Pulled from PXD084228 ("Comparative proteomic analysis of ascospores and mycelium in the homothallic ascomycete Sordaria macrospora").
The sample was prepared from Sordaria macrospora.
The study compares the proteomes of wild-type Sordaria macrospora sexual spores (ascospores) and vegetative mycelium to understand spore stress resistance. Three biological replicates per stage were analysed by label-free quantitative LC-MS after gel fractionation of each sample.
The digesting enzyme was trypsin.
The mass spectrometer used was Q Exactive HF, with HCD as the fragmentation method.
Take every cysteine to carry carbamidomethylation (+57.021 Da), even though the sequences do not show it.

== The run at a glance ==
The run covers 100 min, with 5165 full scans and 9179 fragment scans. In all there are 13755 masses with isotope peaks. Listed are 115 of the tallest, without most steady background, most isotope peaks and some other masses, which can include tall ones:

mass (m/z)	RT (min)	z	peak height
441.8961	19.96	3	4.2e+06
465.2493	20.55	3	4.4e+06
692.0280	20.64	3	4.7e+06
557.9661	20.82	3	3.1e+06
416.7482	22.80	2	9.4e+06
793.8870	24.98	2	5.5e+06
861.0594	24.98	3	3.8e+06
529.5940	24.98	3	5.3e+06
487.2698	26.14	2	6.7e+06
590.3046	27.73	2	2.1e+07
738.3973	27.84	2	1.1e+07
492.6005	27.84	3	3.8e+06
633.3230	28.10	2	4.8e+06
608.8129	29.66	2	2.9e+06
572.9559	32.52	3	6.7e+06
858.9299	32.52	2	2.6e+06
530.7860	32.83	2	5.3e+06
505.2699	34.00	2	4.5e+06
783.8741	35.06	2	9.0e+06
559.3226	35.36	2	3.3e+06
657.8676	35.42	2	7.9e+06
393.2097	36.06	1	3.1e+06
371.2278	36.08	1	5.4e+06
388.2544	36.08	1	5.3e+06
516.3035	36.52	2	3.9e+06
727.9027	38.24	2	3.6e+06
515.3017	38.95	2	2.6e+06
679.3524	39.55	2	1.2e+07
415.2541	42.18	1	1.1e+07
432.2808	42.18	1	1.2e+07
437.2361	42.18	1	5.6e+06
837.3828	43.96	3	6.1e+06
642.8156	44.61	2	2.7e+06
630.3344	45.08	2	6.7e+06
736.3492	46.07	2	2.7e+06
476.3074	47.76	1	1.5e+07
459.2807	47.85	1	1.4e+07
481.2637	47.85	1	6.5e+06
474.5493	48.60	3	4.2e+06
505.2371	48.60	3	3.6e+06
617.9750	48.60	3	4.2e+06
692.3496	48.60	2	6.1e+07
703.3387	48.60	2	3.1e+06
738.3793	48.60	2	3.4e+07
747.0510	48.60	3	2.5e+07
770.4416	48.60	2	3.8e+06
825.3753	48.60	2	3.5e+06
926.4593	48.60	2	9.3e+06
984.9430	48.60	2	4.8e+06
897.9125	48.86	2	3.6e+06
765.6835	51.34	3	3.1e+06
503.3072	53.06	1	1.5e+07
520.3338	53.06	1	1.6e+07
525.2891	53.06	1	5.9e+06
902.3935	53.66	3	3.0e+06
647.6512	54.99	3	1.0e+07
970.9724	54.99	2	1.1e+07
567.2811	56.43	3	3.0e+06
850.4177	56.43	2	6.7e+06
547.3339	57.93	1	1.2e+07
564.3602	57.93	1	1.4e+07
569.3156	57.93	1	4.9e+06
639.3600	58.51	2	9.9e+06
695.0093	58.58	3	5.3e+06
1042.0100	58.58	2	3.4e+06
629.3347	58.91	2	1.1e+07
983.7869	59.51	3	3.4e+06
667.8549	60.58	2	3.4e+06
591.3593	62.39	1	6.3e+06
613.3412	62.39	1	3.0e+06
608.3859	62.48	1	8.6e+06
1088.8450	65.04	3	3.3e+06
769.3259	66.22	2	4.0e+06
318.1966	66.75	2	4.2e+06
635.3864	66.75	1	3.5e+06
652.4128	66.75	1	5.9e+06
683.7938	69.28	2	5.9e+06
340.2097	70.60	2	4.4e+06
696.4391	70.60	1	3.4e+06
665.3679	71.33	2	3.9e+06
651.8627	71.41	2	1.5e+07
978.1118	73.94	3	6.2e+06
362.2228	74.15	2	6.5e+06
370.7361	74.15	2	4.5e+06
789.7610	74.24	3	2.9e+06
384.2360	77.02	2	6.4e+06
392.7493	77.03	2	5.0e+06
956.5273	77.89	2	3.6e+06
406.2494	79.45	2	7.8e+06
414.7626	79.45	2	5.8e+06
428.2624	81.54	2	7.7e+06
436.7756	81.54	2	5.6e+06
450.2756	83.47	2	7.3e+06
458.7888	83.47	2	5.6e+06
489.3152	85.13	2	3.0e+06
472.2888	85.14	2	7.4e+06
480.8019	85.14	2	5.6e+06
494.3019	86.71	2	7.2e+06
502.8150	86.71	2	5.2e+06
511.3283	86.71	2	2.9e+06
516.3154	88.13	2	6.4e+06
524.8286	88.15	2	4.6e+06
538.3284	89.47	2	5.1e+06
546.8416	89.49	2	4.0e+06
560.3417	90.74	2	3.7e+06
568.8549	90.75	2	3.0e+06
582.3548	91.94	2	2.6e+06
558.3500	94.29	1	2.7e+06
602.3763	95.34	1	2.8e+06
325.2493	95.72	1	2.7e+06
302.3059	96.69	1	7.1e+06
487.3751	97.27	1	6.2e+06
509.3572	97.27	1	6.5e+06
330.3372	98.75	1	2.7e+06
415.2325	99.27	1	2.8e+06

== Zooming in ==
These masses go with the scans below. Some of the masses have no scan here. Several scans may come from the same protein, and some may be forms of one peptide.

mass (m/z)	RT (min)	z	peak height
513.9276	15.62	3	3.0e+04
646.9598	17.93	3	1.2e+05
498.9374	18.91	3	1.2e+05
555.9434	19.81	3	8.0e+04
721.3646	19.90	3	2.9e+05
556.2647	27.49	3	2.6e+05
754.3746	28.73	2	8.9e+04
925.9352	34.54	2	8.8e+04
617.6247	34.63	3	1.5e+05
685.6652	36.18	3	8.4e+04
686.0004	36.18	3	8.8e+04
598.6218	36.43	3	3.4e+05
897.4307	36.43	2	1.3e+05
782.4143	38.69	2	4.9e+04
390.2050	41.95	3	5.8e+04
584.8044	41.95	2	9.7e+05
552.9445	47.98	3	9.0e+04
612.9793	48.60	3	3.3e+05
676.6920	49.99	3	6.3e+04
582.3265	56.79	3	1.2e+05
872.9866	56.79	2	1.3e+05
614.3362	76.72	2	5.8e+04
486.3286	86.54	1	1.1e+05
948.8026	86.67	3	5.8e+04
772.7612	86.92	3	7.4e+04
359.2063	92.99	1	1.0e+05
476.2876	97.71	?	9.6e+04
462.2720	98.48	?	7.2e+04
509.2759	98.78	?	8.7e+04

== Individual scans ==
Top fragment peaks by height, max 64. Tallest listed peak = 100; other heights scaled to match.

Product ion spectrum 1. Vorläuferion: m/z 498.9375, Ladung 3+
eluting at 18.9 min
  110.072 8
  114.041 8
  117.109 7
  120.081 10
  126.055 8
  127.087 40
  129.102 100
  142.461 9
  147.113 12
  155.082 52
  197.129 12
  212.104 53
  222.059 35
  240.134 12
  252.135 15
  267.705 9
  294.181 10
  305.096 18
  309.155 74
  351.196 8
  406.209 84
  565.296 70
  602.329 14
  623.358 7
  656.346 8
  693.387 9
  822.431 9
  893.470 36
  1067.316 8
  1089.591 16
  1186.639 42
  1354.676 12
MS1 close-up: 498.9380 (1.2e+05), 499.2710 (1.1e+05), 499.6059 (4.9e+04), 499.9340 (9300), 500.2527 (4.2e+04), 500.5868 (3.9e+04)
What it could be:
1) PGGPPPVAEKPSSFK (99%)
Source protein: SH3 domain-containing protein (SMACR_07376, A0A8S8ZRZ9)
Fragment matches:
y1: 147.113
y2: 294.181
y5: 565.296
y6: 693.387
y7: 822.431
y8: 893.470
y10: 1089.591
y11: 1186.639
b2: 155.082
b3: 212.104
b4: 309.155
b5: 406.209
b7: 602.329
y1-H2O: 129.102
a2: 127.087
internal PV: 197.129
internal GPP: 252.135
imm. F: 120.081

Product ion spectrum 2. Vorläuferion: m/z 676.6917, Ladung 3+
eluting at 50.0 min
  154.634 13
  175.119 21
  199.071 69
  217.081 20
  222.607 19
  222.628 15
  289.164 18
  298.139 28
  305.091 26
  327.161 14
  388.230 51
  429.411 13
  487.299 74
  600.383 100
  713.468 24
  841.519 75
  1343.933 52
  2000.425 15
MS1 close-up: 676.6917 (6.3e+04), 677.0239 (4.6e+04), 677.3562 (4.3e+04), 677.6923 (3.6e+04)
What it could be:
1) DTVPAGTGM(+15.99)QNVQLLVVNR (90%)
Source protein: Alpha-aminoadipate reductase (SMACR_01210, A0A8S8ZNX2)
Fragment matches:
y1: 175.119
y2: 289.164
y3: 388.230
y4: 487.299
y5: 600.383
y6: 713.468
y7: 841.519
b2: 217.081
b2-H2O: 199.071
b3-H2O: 298.139

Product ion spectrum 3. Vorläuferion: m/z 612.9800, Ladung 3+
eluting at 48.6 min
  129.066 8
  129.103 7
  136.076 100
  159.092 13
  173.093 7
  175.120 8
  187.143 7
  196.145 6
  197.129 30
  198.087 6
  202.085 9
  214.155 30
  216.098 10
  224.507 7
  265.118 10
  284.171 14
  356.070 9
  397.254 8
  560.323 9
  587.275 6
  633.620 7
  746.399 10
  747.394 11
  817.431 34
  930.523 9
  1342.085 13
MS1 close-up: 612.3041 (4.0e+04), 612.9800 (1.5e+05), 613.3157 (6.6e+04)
What it could be:
1) QIYEASNTLAWYLHK (90%)
Source protein: Alpha-aminoadipate reductase (SMACR_01210, A0A8S8ZNX2)
Fragment matches:
y2: 284.171
y3: 397.254
y4: 560.323
y5: 746.399
y6: 817.431
y7: 930.523
y1-H2O: 129.103
b5-H2O: 587.275
a2: 214.155
internal NT-H2O: 198.087
internal NT: 216.098
imm. Y: 136.076
imm. W: 159.092

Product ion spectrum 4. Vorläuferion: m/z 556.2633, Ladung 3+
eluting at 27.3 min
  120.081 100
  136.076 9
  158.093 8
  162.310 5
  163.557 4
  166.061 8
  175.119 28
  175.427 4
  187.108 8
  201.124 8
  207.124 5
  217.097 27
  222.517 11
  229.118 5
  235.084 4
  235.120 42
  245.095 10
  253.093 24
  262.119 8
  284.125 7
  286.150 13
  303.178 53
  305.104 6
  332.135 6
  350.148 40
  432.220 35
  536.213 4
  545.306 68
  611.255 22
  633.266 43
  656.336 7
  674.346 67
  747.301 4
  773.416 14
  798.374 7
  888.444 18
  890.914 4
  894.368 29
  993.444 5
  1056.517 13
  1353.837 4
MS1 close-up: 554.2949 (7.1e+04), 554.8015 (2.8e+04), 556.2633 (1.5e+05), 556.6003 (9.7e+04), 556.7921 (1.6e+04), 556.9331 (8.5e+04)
What it could be:
1) FNPHDPADVELEQR (99%)
Source protein: SH3 domain-containing protein (SMACR_07376, A0A8S8ZRZ9)
Fragment matches:
y1: 175.119
y2: 303.178
y3: 432.220
y4: 545.306
y5: 674.346
y6: 773.416
y7: 888.444
b2: 262.119
b5: 611.255
b8: 894.368
b9: 993.444
y1-NH3: 158.093
y2-NH3: 286.150
y5-H2O: 656.336
b2-NH3: 245.095
internal VE-CO: 201.124
internal PH-CO: 207.124
internal VE: 229.118
internal PH: 235.120
internal HD: 253.093
internal DPA: 284.125
internal PHD: 350.148
internal PHDPAD: 633.266
imm. F: 120.081

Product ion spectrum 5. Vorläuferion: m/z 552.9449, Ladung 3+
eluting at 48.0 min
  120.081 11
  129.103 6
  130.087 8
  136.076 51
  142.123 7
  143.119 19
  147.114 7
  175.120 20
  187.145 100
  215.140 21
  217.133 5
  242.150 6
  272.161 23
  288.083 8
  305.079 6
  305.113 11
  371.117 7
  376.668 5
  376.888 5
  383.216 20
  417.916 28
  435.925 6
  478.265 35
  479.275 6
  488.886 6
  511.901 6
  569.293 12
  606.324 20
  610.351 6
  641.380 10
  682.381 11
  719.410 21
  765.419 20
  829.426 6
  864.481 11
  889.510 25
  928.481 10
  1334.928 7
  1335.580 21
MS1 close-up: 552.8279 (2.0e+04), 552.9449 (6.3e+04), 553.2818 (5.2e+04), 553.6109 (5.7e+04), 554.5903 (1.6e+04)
What it could be:
1) AGITN(+0.98)GDVVM(+15.99)IWAHR (90%)
Source protein: Alpha-aminoadipate reductase (SMACR_01210, A0A8S8ZNX2)
Fragment matches:
y1: 175.120
y3: 383.216
y4: 569.293
y5: 682.381
y6: 829.426
y7: 928.481
b3: 242.150
y6-CH4SO: 765.419
y7-CH4SO: 864.481

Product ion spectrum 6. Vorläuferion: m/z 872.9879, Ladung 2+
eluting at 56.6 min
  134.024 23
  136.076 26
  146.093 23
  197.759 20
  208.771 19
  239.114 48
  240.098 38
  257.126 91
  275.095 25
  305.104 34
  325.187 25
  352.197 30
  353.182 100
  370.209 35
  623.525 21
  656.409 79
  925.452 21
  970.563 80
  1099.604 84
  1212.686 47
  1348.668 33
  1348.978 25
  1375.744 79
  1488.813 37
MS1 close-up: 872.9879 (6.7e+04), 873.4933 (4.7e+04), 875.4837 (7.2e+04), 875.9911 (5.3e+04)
What it could be:
1) QQIYLEVSQPSALLR (90%)
Source protein: Alpha-aminoadipate reductase (SMACR_01210, A0A8S8ZNX2)
Fragment matches:
y6: 656.409
y9: 970.563
y10: 1099.604
y11: 1212.686
y12: 1375.744
y13: 1488.813
b2: 257.126
b3: 370.209
b2-H2O: 239.114
b2-NH3: 240.098
b3-H2O: 352.197
b3-NH3: 353.182
imm. Y: 136.076

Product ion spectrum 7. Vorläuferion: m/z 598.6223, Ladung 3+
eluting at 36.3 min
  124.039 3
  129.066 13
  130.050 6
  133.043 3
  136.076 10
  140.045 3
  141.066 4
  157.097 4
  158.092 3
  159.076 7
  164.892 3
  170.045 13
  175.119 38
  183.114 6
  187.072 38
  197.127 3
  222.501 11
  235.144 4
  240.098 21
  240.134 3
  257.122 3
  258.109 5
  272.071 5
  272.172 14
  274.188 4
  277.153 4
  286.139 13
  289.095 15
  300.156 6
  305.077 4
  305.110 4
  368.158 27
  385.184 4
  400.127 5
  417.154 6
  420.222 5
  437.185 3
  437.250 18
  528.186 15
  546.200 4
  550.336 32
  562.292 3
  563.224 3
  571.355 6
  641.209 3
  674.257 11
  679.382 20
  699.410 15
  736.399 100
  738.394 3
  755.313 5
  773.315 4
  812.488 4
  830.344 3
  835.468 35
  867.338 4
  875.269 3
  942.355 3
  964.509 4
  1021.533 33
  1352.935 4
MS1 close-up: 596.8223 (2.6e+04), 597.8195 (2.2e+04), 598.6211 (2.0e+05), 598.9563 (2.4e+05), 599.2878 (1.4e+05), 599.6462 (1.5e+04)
What it could be:
1) EQQCQVGEVGEIYVR (99%)
Source protein: Alpha-aminoadipate reductase (SMACR_01210, A0A8S8ZNX2)
Fragment matches:
y1: 175.119
y2: 274.188
y3: 437.250
y4: 550.336
y5: 679.382
y6: 736.399
y7: 835.468
y8: 964.509
y9: 1021.533
b2: 258.109
b4: 546.200
b5: 674.257
b7: 830.344
y1-NH3: 158.092
y3-NH3: 420.222
b2-H2O: 240.098
b3-H2O: 368.158
b4-H2O: 528.186
b6-H2O: 755.313
b8-NH3: 942.355
internal VG: 157.097
internal GE-CO: 159.076
internal GE: 187.072
internal IY: 277.153
internal VGE: 286.139
internal QC: 289.095
internal GEI: 300.156
internal QQC: 417.154
imm. C(cam): 133.043
imm. Y: 136.076

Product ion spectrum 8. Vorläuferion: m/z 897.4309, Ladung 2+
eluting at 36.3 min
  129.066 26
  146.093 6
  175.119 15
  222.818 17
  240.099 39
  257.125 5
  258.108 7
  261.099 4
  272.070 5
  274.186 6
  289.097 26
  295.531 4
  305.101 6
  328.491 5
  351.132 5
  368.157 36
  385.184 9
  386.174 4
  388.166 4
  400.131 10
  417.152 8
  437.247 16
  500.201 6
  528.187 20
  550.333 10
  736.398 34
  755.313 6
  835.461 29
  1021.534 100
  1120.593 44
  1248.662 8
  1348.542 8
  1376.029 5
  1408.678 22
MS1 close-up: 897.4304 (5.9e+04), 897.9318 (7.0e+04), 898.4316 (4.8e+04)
Same neutral mass as scan 7, in a different charge state and at about the same time. The peaks in common include that scan's b2, y1, y2, y3, y4, y6, y7 and y9.
What it could be:
1) EQQCQVGEVGEIYVR (99%)
Source protein: Alpha-aminoadipate reductase (SMACR_01210, A0A8S8ZNX2)
Fragment matches:
y1: 175.119
y2: 274.186
y3: 437.247
y4: 550.333
y6: 736.398
y7: 835.461
y9: 1021.534
y10: 1120.593
y11: 1248.662
y12: 1408.678
b2: 258.108
b3: 386.174
b2-H2O: 240.099
b3-H2O: 368.157
b4-H2O: 528.187
b6-H2O: 755.313
internal QQ: 257.125
internal QC-CO: 261.099
internal QC: 289.097
internal CQV: 388.166
internal QQC: 417.152

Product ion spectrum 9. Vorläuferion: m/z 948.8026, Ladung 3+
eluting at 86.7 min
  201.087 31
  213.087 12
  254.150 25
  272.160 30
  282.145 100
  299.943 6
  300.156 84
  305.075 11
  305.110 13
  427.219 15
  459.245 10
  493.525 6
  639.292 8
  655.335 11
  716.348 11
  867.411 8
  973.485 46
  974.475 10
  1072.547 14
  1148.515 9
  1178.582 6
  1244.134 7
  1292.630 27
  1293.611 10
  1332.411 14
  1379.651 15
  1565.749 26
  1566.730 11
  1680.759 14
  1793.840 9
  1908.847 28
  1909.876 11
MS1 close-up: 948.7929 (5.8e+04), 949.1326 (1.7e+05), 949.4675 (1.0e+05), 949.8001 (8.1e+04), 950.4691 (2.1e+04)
What it could be:
1) (+42.01)-ASVLPDPTIDLDWSGYVGSIQEHFR (90%)
Source protein: Alpha-aminoadipate reductase (SMACR_01210, A0A8S8ZNX2)
Fragment matches:
y3: 459.245
y5: 716.348
y8: 973.485
y9: 1072.547
y11: 1292.630
y12: 1379.651
y13: 1565.749
y14: 1680.759
y15: 1793.840
b2: 201.087
b3: 300.156
b3-H2O: 282.145
a3: 272.160
internal PD: 213.087
internal DPTI: 427.219
internal PDPTID: 639.292

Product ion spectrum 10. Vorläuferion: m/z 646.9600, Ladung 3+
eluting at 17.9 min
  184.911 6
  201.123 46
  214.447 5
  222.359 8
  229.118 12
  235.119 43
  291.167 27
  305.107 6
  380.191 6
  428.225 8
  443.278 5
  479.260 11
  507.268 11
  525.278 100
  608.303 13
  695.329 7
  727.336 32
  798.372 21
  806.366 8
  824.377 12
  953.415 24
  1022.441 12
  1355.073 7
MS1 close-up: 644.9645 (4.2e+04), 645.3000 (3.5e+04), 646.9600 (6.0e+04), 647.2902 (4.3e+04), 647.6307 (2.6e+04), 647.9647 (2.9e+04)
What it could be:
1) DILHESEESTASDPHSGK (99%)
Source protein: SH3 domain-containing protein (SMACR_07376, A0A8S8ZRZ9)
Fragment matches:
y3: 291.167
y4: 428.225
y5: 525.278
y7: 727.336
y8: 798.372
b2: 229.118
b4: 479.260
b5: 608.303
b6: 695.329
b7: 824.377
b8: 953.415
y5-H2O: 507.268
b7-H2O: 806.366
b9-H2O: 1022.441
a2: 201.123
internal PH: 235.119
internal LHE: 380.191

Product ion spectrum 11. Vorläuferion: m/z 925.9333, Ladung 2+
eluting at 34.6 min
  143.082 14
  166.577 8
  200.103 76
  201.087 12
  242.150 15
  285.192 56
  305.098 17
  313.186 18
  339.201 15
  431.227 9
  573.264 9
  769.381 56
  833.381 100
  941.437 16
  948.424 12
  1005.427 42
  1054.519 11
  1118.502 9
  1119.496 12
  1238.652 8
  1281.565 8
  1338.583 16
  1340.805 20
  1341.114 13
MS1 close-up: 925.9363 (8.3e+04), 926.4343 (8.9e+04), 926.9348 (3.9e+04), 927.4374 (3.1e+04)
What it could be:
1) AAGLAEGYLGDPAM(+15.99)NEQK (99%)
Source protein: Alpha-aminoadipate reductase (SMACR_01210, A0A8S8ZNX2)
Fragment matches:
y7: 833.381
y8: 948.424
y9: 1005.427
y10: 1118.502
y11: 1281.565
y12: 1338.583
b2: 143.082
b3: 200.103
b4: 313.186
y7-CH4SO: 769.381
y9-CH4SO: 941.437
y10-CH4SO: 1054.519
a4: 285.192
internal AE: 201.087
internal AGL: 242.150
y10 iso1: 1119.496

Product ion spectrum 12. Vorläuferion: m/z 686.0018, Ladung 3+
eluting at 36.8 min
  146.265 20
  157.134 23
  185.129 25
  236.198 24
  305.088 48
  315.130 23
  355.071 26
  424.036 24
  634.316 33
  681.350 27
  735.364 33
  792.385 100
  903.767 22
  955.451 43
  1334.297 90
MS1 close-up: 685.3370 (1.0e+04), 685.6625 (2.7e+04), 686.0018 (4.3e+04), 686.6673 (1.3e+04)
What it could be:
1) LAENANIINM(+15.99)YGTTETQR picked at isotope +1 (85%)
Source protein: Alpha-aminoadipate reductase (SMACR_01210, A0A8S8ZNX2)
Fragment matches:
y5: 634.316
y6: 735.364
y7: 792.385
y8: 955.451
b2: 185.129
a2: 157.134
internal AEN: 315.130

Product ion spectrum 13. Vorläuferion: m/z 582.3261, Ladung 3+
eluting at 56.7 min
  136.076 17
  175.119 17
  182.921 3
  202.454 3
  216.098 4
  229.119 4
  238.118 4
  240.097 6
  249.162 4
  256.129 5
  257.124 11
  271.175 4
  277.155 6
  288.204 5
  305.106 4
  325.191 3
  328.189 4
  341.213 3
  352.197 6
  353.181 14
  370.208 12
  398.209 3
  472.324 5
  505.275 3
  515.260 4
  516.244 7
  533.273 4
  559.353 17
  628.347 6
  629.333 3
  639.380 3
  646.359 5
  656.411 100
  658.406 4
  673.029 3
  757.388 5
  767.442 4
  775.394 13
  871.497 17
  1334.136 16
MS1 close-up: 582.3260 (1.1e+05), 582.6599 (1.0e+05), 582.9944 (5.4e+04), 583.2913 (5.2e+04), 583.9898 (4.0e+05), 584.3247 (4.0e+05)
Same neutral mass as scan 6, at another charge and at about the same time. The peaks in common include that scan's b2, b3 and y6.
What it could be:
1) QQIYLEVSQPSALLR (99%)
Source protein: Alpha-aminoadipate reductase (SMACR_01210, A0A8S8ZNX2)
Fragment matches:
y1: 175.119
y2: 288.204
y4: 472.324
y5: 559.353
y6: 656.411
y8: 871.497
b2: 257.124
b3: 370.208
b4: 533.273
b5: 646.359
b6: 775.394
y2-NH3: 271.175
y6-NH3: 639.380
y7-NH3: 767.442
b2-NH3: 240.097
b3-H2O: 352.197
b3-NH3: 353.181
b4-H2O: 515.260
b4-NH3: 516.244
b5-H2O: 628.347
b5-NH3: 629.333
b6-H2O: 757.388
a4: 505.275
internal SQ: 216.098
internal EV: 229.119
internal PSA-H2O: 238.118
internal IY-CO: 249.162
internal PSA: 256.129
internal IY: 277.155
imm. Y: 136.076

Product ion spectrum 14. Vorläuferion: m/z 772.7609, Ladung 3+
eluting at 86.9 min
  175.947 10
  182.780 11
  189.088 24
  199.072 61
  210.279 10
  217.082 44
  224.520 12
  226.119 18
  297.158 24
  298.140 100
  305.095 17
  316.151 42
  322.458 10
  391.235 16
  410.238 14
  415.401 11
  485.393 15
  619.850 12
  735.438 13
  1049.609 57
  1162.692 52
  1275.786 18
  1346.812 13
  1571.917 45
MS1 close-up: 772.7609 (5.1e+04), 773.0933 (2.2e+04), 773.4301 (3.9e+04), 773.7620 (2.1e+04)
What it could be:
1) DTVVGDGTPQALIFELLRPFK (90%)
Source protein: SH3 domain-containing protein (SMACR_07376, A0A8S8ZRZ9)
Fragment matches:
y3: 391.235
y8: 1049.609
y9: 1162.692
y10: 1275.786
y11: 1346.812
y13: 1571.917
b2: 217.082
b3: 316.151
b2-H2O: 199.072
b3-H2O: 298.140
a2: 189.088
internal PQ: 226.119
internal PQA: 297.158
internal PQAL: 410.238

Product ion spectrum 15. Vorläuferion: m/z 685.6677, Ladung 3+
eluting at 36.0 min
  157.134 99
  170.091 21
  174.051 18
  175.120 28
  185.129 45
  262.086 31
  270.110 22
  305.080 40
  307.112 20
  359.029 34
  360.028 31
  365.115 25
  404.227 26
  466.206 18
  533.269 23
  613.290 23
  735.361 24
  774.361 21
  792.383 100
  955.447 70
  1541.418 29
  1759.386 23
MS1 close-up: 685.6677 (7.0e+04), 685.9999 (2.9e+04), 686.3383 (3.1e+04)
What it could be:
1) LAENANIINM(+15.99)YGTTETQR (90%)
Source protein: Alpha-aminoadipate reductase (SMACR_01210, A0A8S8ZNX2)
Fragment matches:
y1: 175.120
y3: 404.227
y4: 533.269
y6: 735.361
y7: 792.383
y8: 955.447
b2: 185.129
b6: 613.290
a2: 157.134
internal NM(+15.99): 262.086

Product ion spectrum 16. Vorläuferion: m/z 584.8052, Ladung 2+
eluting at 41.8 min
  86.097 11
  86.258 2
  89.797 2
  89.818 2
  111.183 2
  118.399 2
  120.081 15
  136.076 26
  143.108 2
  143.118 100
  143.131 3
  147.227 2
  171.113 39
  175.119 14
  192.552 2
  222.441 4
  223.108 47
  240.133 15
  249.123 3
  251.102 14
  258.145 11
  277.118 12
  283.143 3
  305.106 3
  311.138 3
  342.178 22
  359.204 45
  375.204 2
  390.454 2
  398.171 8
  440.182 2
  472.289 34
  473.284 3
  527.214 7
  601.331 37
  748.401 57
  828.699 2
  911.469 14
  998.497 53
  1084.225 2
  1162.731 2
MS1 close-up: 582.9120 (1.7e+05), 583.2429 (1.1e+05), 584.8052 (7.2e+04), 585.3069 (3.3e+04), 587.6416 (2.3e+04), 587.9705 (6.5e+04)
What it could be:
1) AVSYFEIPSR (99%)
Source protein: Alpha-aminoadipate reductase (SMACR_01210, A0A8S8ZNX2)
Fragment matches:
y1: 175.119
y3: 359.204
y4: 472.289
y5: 601.331
y6: 748.401
y7: 911.469
y8: 998.497
b2: 171.113
b3: 258.145
y3-NH3: 342.178
b3-H2O: 240.133
a2: 143.118
internal SY-CO: 223.108
internal FE-CO: 249.123
internal SY: 251.102
internal FE: 277.118
internal YF-CO: 283.143
internal YF: 311.138
internal SYF: 398.171
internal YFE: 440.182
internal SYFE: 527.214
imm. L/I: 86.097
imm. F: 120.081
imm. Y: 136.076

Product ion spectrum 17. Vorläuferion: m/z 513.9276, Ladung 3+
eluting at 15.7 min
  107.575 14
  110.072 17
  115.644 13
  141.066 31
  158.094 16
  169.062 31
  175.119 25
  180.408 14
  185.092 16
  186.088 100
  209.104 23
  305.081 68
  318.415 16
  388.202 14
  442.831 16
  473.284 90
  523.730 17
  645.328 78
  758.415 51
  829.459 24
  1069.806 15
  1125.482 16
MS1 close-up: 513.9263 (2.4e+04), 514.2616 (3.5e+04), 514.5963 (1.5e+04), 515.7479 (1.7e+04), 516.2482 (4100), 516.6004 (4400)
What it could be: no confident match

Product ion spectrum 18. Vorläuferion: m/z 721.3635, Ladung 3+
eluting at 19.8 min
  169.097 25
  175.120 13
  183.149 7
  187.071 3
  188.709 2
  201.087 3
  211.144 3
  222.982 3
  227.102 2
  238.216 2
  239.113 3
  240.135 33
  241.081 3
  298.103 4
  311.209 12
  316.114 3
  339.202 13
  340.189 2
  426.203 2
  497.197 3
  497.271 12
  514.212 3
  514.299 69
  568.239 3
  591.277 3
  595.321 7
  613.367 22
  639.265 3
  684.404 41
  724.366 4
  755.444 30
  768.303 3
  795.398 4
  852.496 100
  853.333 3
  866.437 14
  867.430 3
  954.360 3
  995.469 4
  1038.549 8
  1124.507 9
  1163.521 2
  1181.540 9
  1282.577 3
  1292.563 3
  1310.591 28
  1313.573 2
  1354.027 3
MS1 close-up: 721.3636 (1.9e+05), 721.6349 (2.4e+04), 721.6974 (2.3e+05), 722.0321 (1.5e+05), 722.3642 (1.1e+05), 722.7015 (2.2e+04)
What it could be:
1) KVETHEAAEEGEPAAVPLER (99%)
Source protein: SH3 domain-containing protein (SMACR_07376, A0A8S8ZRZ9)
Fragment matches:
y1: 175.120
y4: 514.299
y5: 613.367
y6: 684.404
y7: 755.444
y8: 852.496
y10: 1038.549
b5: 595.321
b6: 724.366
b7: 795.398
b8: 866.437
b9: 995.469
b10: 1124.507
b11: 1181.540
b11²⁺: 591.277
b12: 1310.591
y4-NH3: 497.271
b2-NH3: 211.144
b3-H2O: 339.202
b3-NH3: 340.189
b11-H2O: 1163.521
b12-H2O: 1292.563
internal PA: 169.097
internal EG: 187.071
internal EA: 201.087
internal EP: 227.102
internal TH: 239.113
internal PAA: 240.135
internal EEG-H2O: 298.103
internal EEG: 316.114
internal ETHE: 497.197

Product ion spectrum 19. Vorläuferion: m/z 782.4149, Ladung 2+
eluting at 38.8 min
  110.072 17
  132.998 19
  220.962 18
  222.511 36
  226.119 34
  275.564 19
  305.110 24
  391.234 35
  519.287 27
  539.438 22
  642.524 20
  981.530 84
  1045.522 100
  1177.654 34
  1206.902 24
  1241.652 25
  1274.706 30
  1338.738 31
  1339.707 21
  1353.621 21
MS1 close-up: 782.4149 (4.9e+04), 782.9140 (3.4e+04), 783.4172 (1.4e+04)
What it could be:
1) AGPPPVPLM(+15.99)SPVETR (60%)
Source protein: SH3 domain-containing protein (SMACR_07376, A0A8S8ZRZ9), if the peptide is right
Fragment matches:
y9: 1045.522
y11: 1241.652
b3: 226.119
b6: 519.287
y9-CH4SO: 981.530
y11-CH4SO: 1177.654
y12-CH4SO: 1274.706
internal PPPV: 391.234

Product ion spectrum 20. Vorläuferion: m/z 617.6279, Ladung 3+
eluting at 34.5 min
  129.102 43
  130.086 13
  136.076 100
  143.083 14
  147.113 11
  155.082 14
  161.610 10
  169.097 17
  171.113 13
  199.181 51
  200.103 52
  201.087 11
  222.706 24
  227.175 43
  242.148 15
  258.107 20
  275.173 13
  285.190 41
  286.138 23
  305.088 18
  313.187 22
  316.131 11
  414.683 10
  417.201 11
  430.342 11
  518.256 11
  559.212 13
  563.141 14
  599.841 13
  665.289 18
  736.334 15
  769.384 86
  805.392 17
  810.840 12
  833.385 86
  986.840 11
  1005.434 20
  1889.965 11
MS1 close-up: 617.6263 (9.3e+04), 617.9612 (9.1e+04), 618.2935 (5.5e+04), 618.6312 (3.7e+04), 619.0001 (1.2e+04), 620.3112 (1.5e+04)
The same neutral mass as scan 11, at another charge and at about the same time. The peaks in common include that scan's b2, b3, b4, y7 and y9.
What it could be:
1) AAGLAEGYLGDPAM(+15.99)NEQK (99%)
Source protein: Alpha-aminoadipate reductase (SMACR_01210, A0A8S8ZNX2)
Fragment matches:
y1: 147.113
y2: 275.173
y4: 518.256
y5: 665.289
y6: 736.334
y7: 833.385
y7²⁺: 417.201
y9: 1005.434
b2: 143.083
b3: 200.103
b4: 313.187
y1-H2O: 129.102
y1-NH3: 130.086
y7-CH4SO: 769.384
internal PA: 169.097
internal GL: 171.113
internal AE: 201.087
internal AGL: 242.148
internal EQ: 258.107
internal LGD: 286.138
internal PAM(+15.99): 316.131
imm. Y: 136.076

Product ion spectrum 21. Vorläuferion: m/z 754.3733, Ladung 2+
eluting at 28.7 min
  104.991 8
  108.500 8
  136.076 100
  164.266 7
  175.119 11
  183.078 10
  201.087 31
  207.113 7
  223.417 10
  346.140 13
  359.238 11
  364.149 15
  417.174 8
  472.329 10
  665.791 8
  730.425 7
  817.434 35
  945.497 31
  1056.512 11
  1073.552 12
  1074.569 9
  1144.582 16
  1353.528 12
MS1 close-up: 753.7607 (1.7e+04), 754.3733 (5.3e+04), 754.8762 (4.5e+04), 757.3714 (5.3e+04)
What it could be:
1) EAYAQQSEEIALR (99%)
Source protein: SEC7 domain-containing protein (SMACR_09048, A0A8S8ZE57)
Fragment matches:
y1: 175.119
y3: 359.238
y4: 472.329
y7: 817.434
y8: 945.497
y9: 1073.552
y10: 1144.582
b2: 201.087
b3: 364.149
y9-NH3: 1056.512
b2-H2O: 183.078
b3-H2O: 346.140
b4-H2O: 417.174
imm. Y: 136.076

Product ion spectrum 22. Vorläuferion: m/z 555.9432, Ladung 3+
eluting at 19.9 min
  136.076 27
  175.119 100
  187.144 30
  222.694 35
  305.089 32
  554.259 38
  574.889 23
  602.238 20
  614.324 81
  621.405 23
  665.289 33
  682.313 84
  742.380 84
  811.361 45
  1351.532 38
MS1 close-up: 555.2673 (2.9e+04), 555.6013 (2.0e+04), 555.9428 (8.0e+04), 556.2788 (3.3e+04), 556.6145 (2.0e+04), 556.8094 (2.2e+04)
What it could be:
1) TLRQDQLEQSYER (99%)
Source protein: SH3 domain-containing protein (SMACR_07376, A0A8S8ZRZ9)
Fragment matches:
y1: 175.119
y4: 554.259
y5: 682.313
y6: 811.361
b5: 614.324
b6: 742.380
y5-NH3: 665.289
a2: 187.144
imm. Y: 136.076

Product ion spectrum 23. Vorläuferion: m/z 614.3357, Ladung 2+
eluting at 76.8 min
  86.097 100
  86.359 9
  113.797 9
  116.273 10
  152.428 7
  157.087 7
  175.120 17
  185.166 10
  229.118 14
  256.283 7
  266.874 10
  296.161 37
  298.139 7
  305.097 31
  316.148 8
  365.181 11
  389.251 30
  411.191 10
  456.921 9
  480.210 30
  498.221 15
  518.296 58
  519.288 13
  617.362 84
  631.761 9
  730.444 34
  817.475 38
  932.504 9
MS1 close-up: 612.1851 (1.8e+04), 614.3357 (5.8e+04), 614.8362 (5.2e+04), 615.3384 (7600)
What it could be:
1) (-17.03)-QALDSLVETLR (99%)
Source protein: SEC7 domain-containing protein (SMACR_09048, A0A8S8ZE57)
Fragment matches:
y1: 175.120
y3: 389.251
y4: 518.296
y5: 617.362
y6: 730.444
y7: 817.475
y8: 932.504
b3: 296.161
b4: 411.191
b5: 498.221
b5-H2O: 480.210
internal LD: 229.118
internal LDS-H2O: 298.139
internal LDS: 316.148
imm. L/I: 86.097

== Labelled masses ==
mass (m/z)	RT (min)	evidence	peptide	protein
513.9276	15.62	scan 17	no label	-
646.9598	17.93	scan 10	DILHESEESTASDPHSGK	SH3 domain-containing protein (A0A8S8ZRZ9)
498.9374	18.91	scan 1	PGGPPPVAEKPSSFK	SH3 domain-containing protein (A0A8S8ZRZ9)
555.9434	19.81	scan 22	TLRQDQLEQSYER	SH3 domain-containing protein (A0A8S8ZRZ9)
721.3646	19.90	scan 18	KVETHEAAEEGEPAAVPLER	SH3 domain-containing protein (A0A8S8ZRZ9)
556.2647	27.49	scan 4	FNPHDPADVELEQR	SH3 domain-containing protein (A0A8S8ZRZ9)
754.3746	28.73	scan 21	EAYAQQSEEIALR	SEC7 domain-containing protein (A0A8S8ZE57)
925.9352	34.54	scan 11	AAGLAEGYLGDPAM(+15.99)NEQK	Alpha-aminoadipate reductase (A0A8S8ZNX2)
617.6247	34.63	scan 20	AAGLAEGYLGDPAM(+15.99)NEQK	Alpha-aminoadipate reductase (A0A8S8ZNX2)
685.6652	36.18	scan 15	LAENANIINM(+15.99)YGTTETQR	Alpha-aminoadipate reductase (A0A8S8ZNX2)
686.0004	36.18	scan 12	LAENANIINM(+15.99)YGTTETQR picked at isotope +1	Alpha-aminoadipate reductase (A0A8S8ZNX2)
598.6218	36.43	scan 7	EQQCQVGEVGEIYVR	Alpha-aminoadipate reductase (A0A8S8ZNX2)
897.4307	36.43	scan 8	EQQCQVGEVGEIYVR	Alpha-aminoadipate reductase (A0A8S8ZNX2)
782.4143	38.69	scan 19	AGPPPVPLM(+15.99)SPVETR (uncertain)	SH3 domain-containing protein (A0A8S8ZRZ9), if the peptide is right
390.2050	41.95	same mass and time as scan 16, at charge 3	AVSYFEIPSR	Alpha-aminoadipate reductase (A0A8S8ZNX2)
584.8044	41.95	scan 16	AVSYFEIPSR	Alpha-aminoadipate reductase (A0A8S8ZNX2)
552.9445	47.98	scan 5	AGITN(+0.98)GDVVM(+15.99)IWAHR	Alpha-aminoadipate reductase (A0A8S8ZNX2)
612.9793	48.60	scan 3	QIYEASNTLAWYLHK	Alpha-aminoadipate reductase (A0A8S8ZNX2)
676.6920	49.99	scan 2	DTVPAGTGM(+15.99)QNVQLLVVNR	Alpha-aminoadipate reductase (A0A8S8ZNX2)
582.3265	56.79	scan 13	QQIYLEVSQPSALLR	Alpha-aminoadipate reductase (A0A8S8ZNX2)
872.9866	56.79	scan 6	QQIYLEVSQPSALLR	Alpha-aminoadipate reductase (A0A8S8ZNX2)
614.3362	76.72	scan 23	(-17.03)-QALDSLVETLR	SEC7 domain-containing protein (A0A8S8ZE57)
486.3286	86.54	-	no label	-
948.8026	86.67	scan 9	(+42.01)-ASVLPDPTIDLDWSGYVGSIQEHFR	Alpha-aminoadipate reductase (A0A8S8ZNX2)
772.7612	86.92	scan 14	DTVVGDGTPQALIFELLRPFK	SH3 domain-containing protein (A0A8S8ZRZ9)
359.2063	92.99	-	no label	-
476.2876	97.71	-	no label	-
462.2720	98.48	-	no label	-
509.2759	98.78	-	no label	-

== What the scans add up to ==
- Scans 1, 4, 10, 14, 18 and 22: 6 peptides of SH3 domain-containing protein (SMACR_07376, A0A8S8ZRZ9). These scans cover residues 177-191, 324-343, 954-971, 994-1007, 1014-1026 and 1040-1060 of its 1181 residues. Scan 19 may belong here too.
- Scans 2, 3, 5, 6, 7, 8, 9, 11, 12, 13, 15, 16 and 20: 9 peptides of Alpha-aminoadipate reductase (SMACR_01210, A0A8S8ZNX2). These scans cover residues 2-26, 55-84, 114-128, 333-360, 373-391 and 395-427 of its 1147 residues.
- Scans 21 and 23: 2 peptides of SEC7 domain-containing protein (SMACR_09048, A0A8S8ZE57). These scans cover residues 559-569 and 862-874 of its 1942 residues.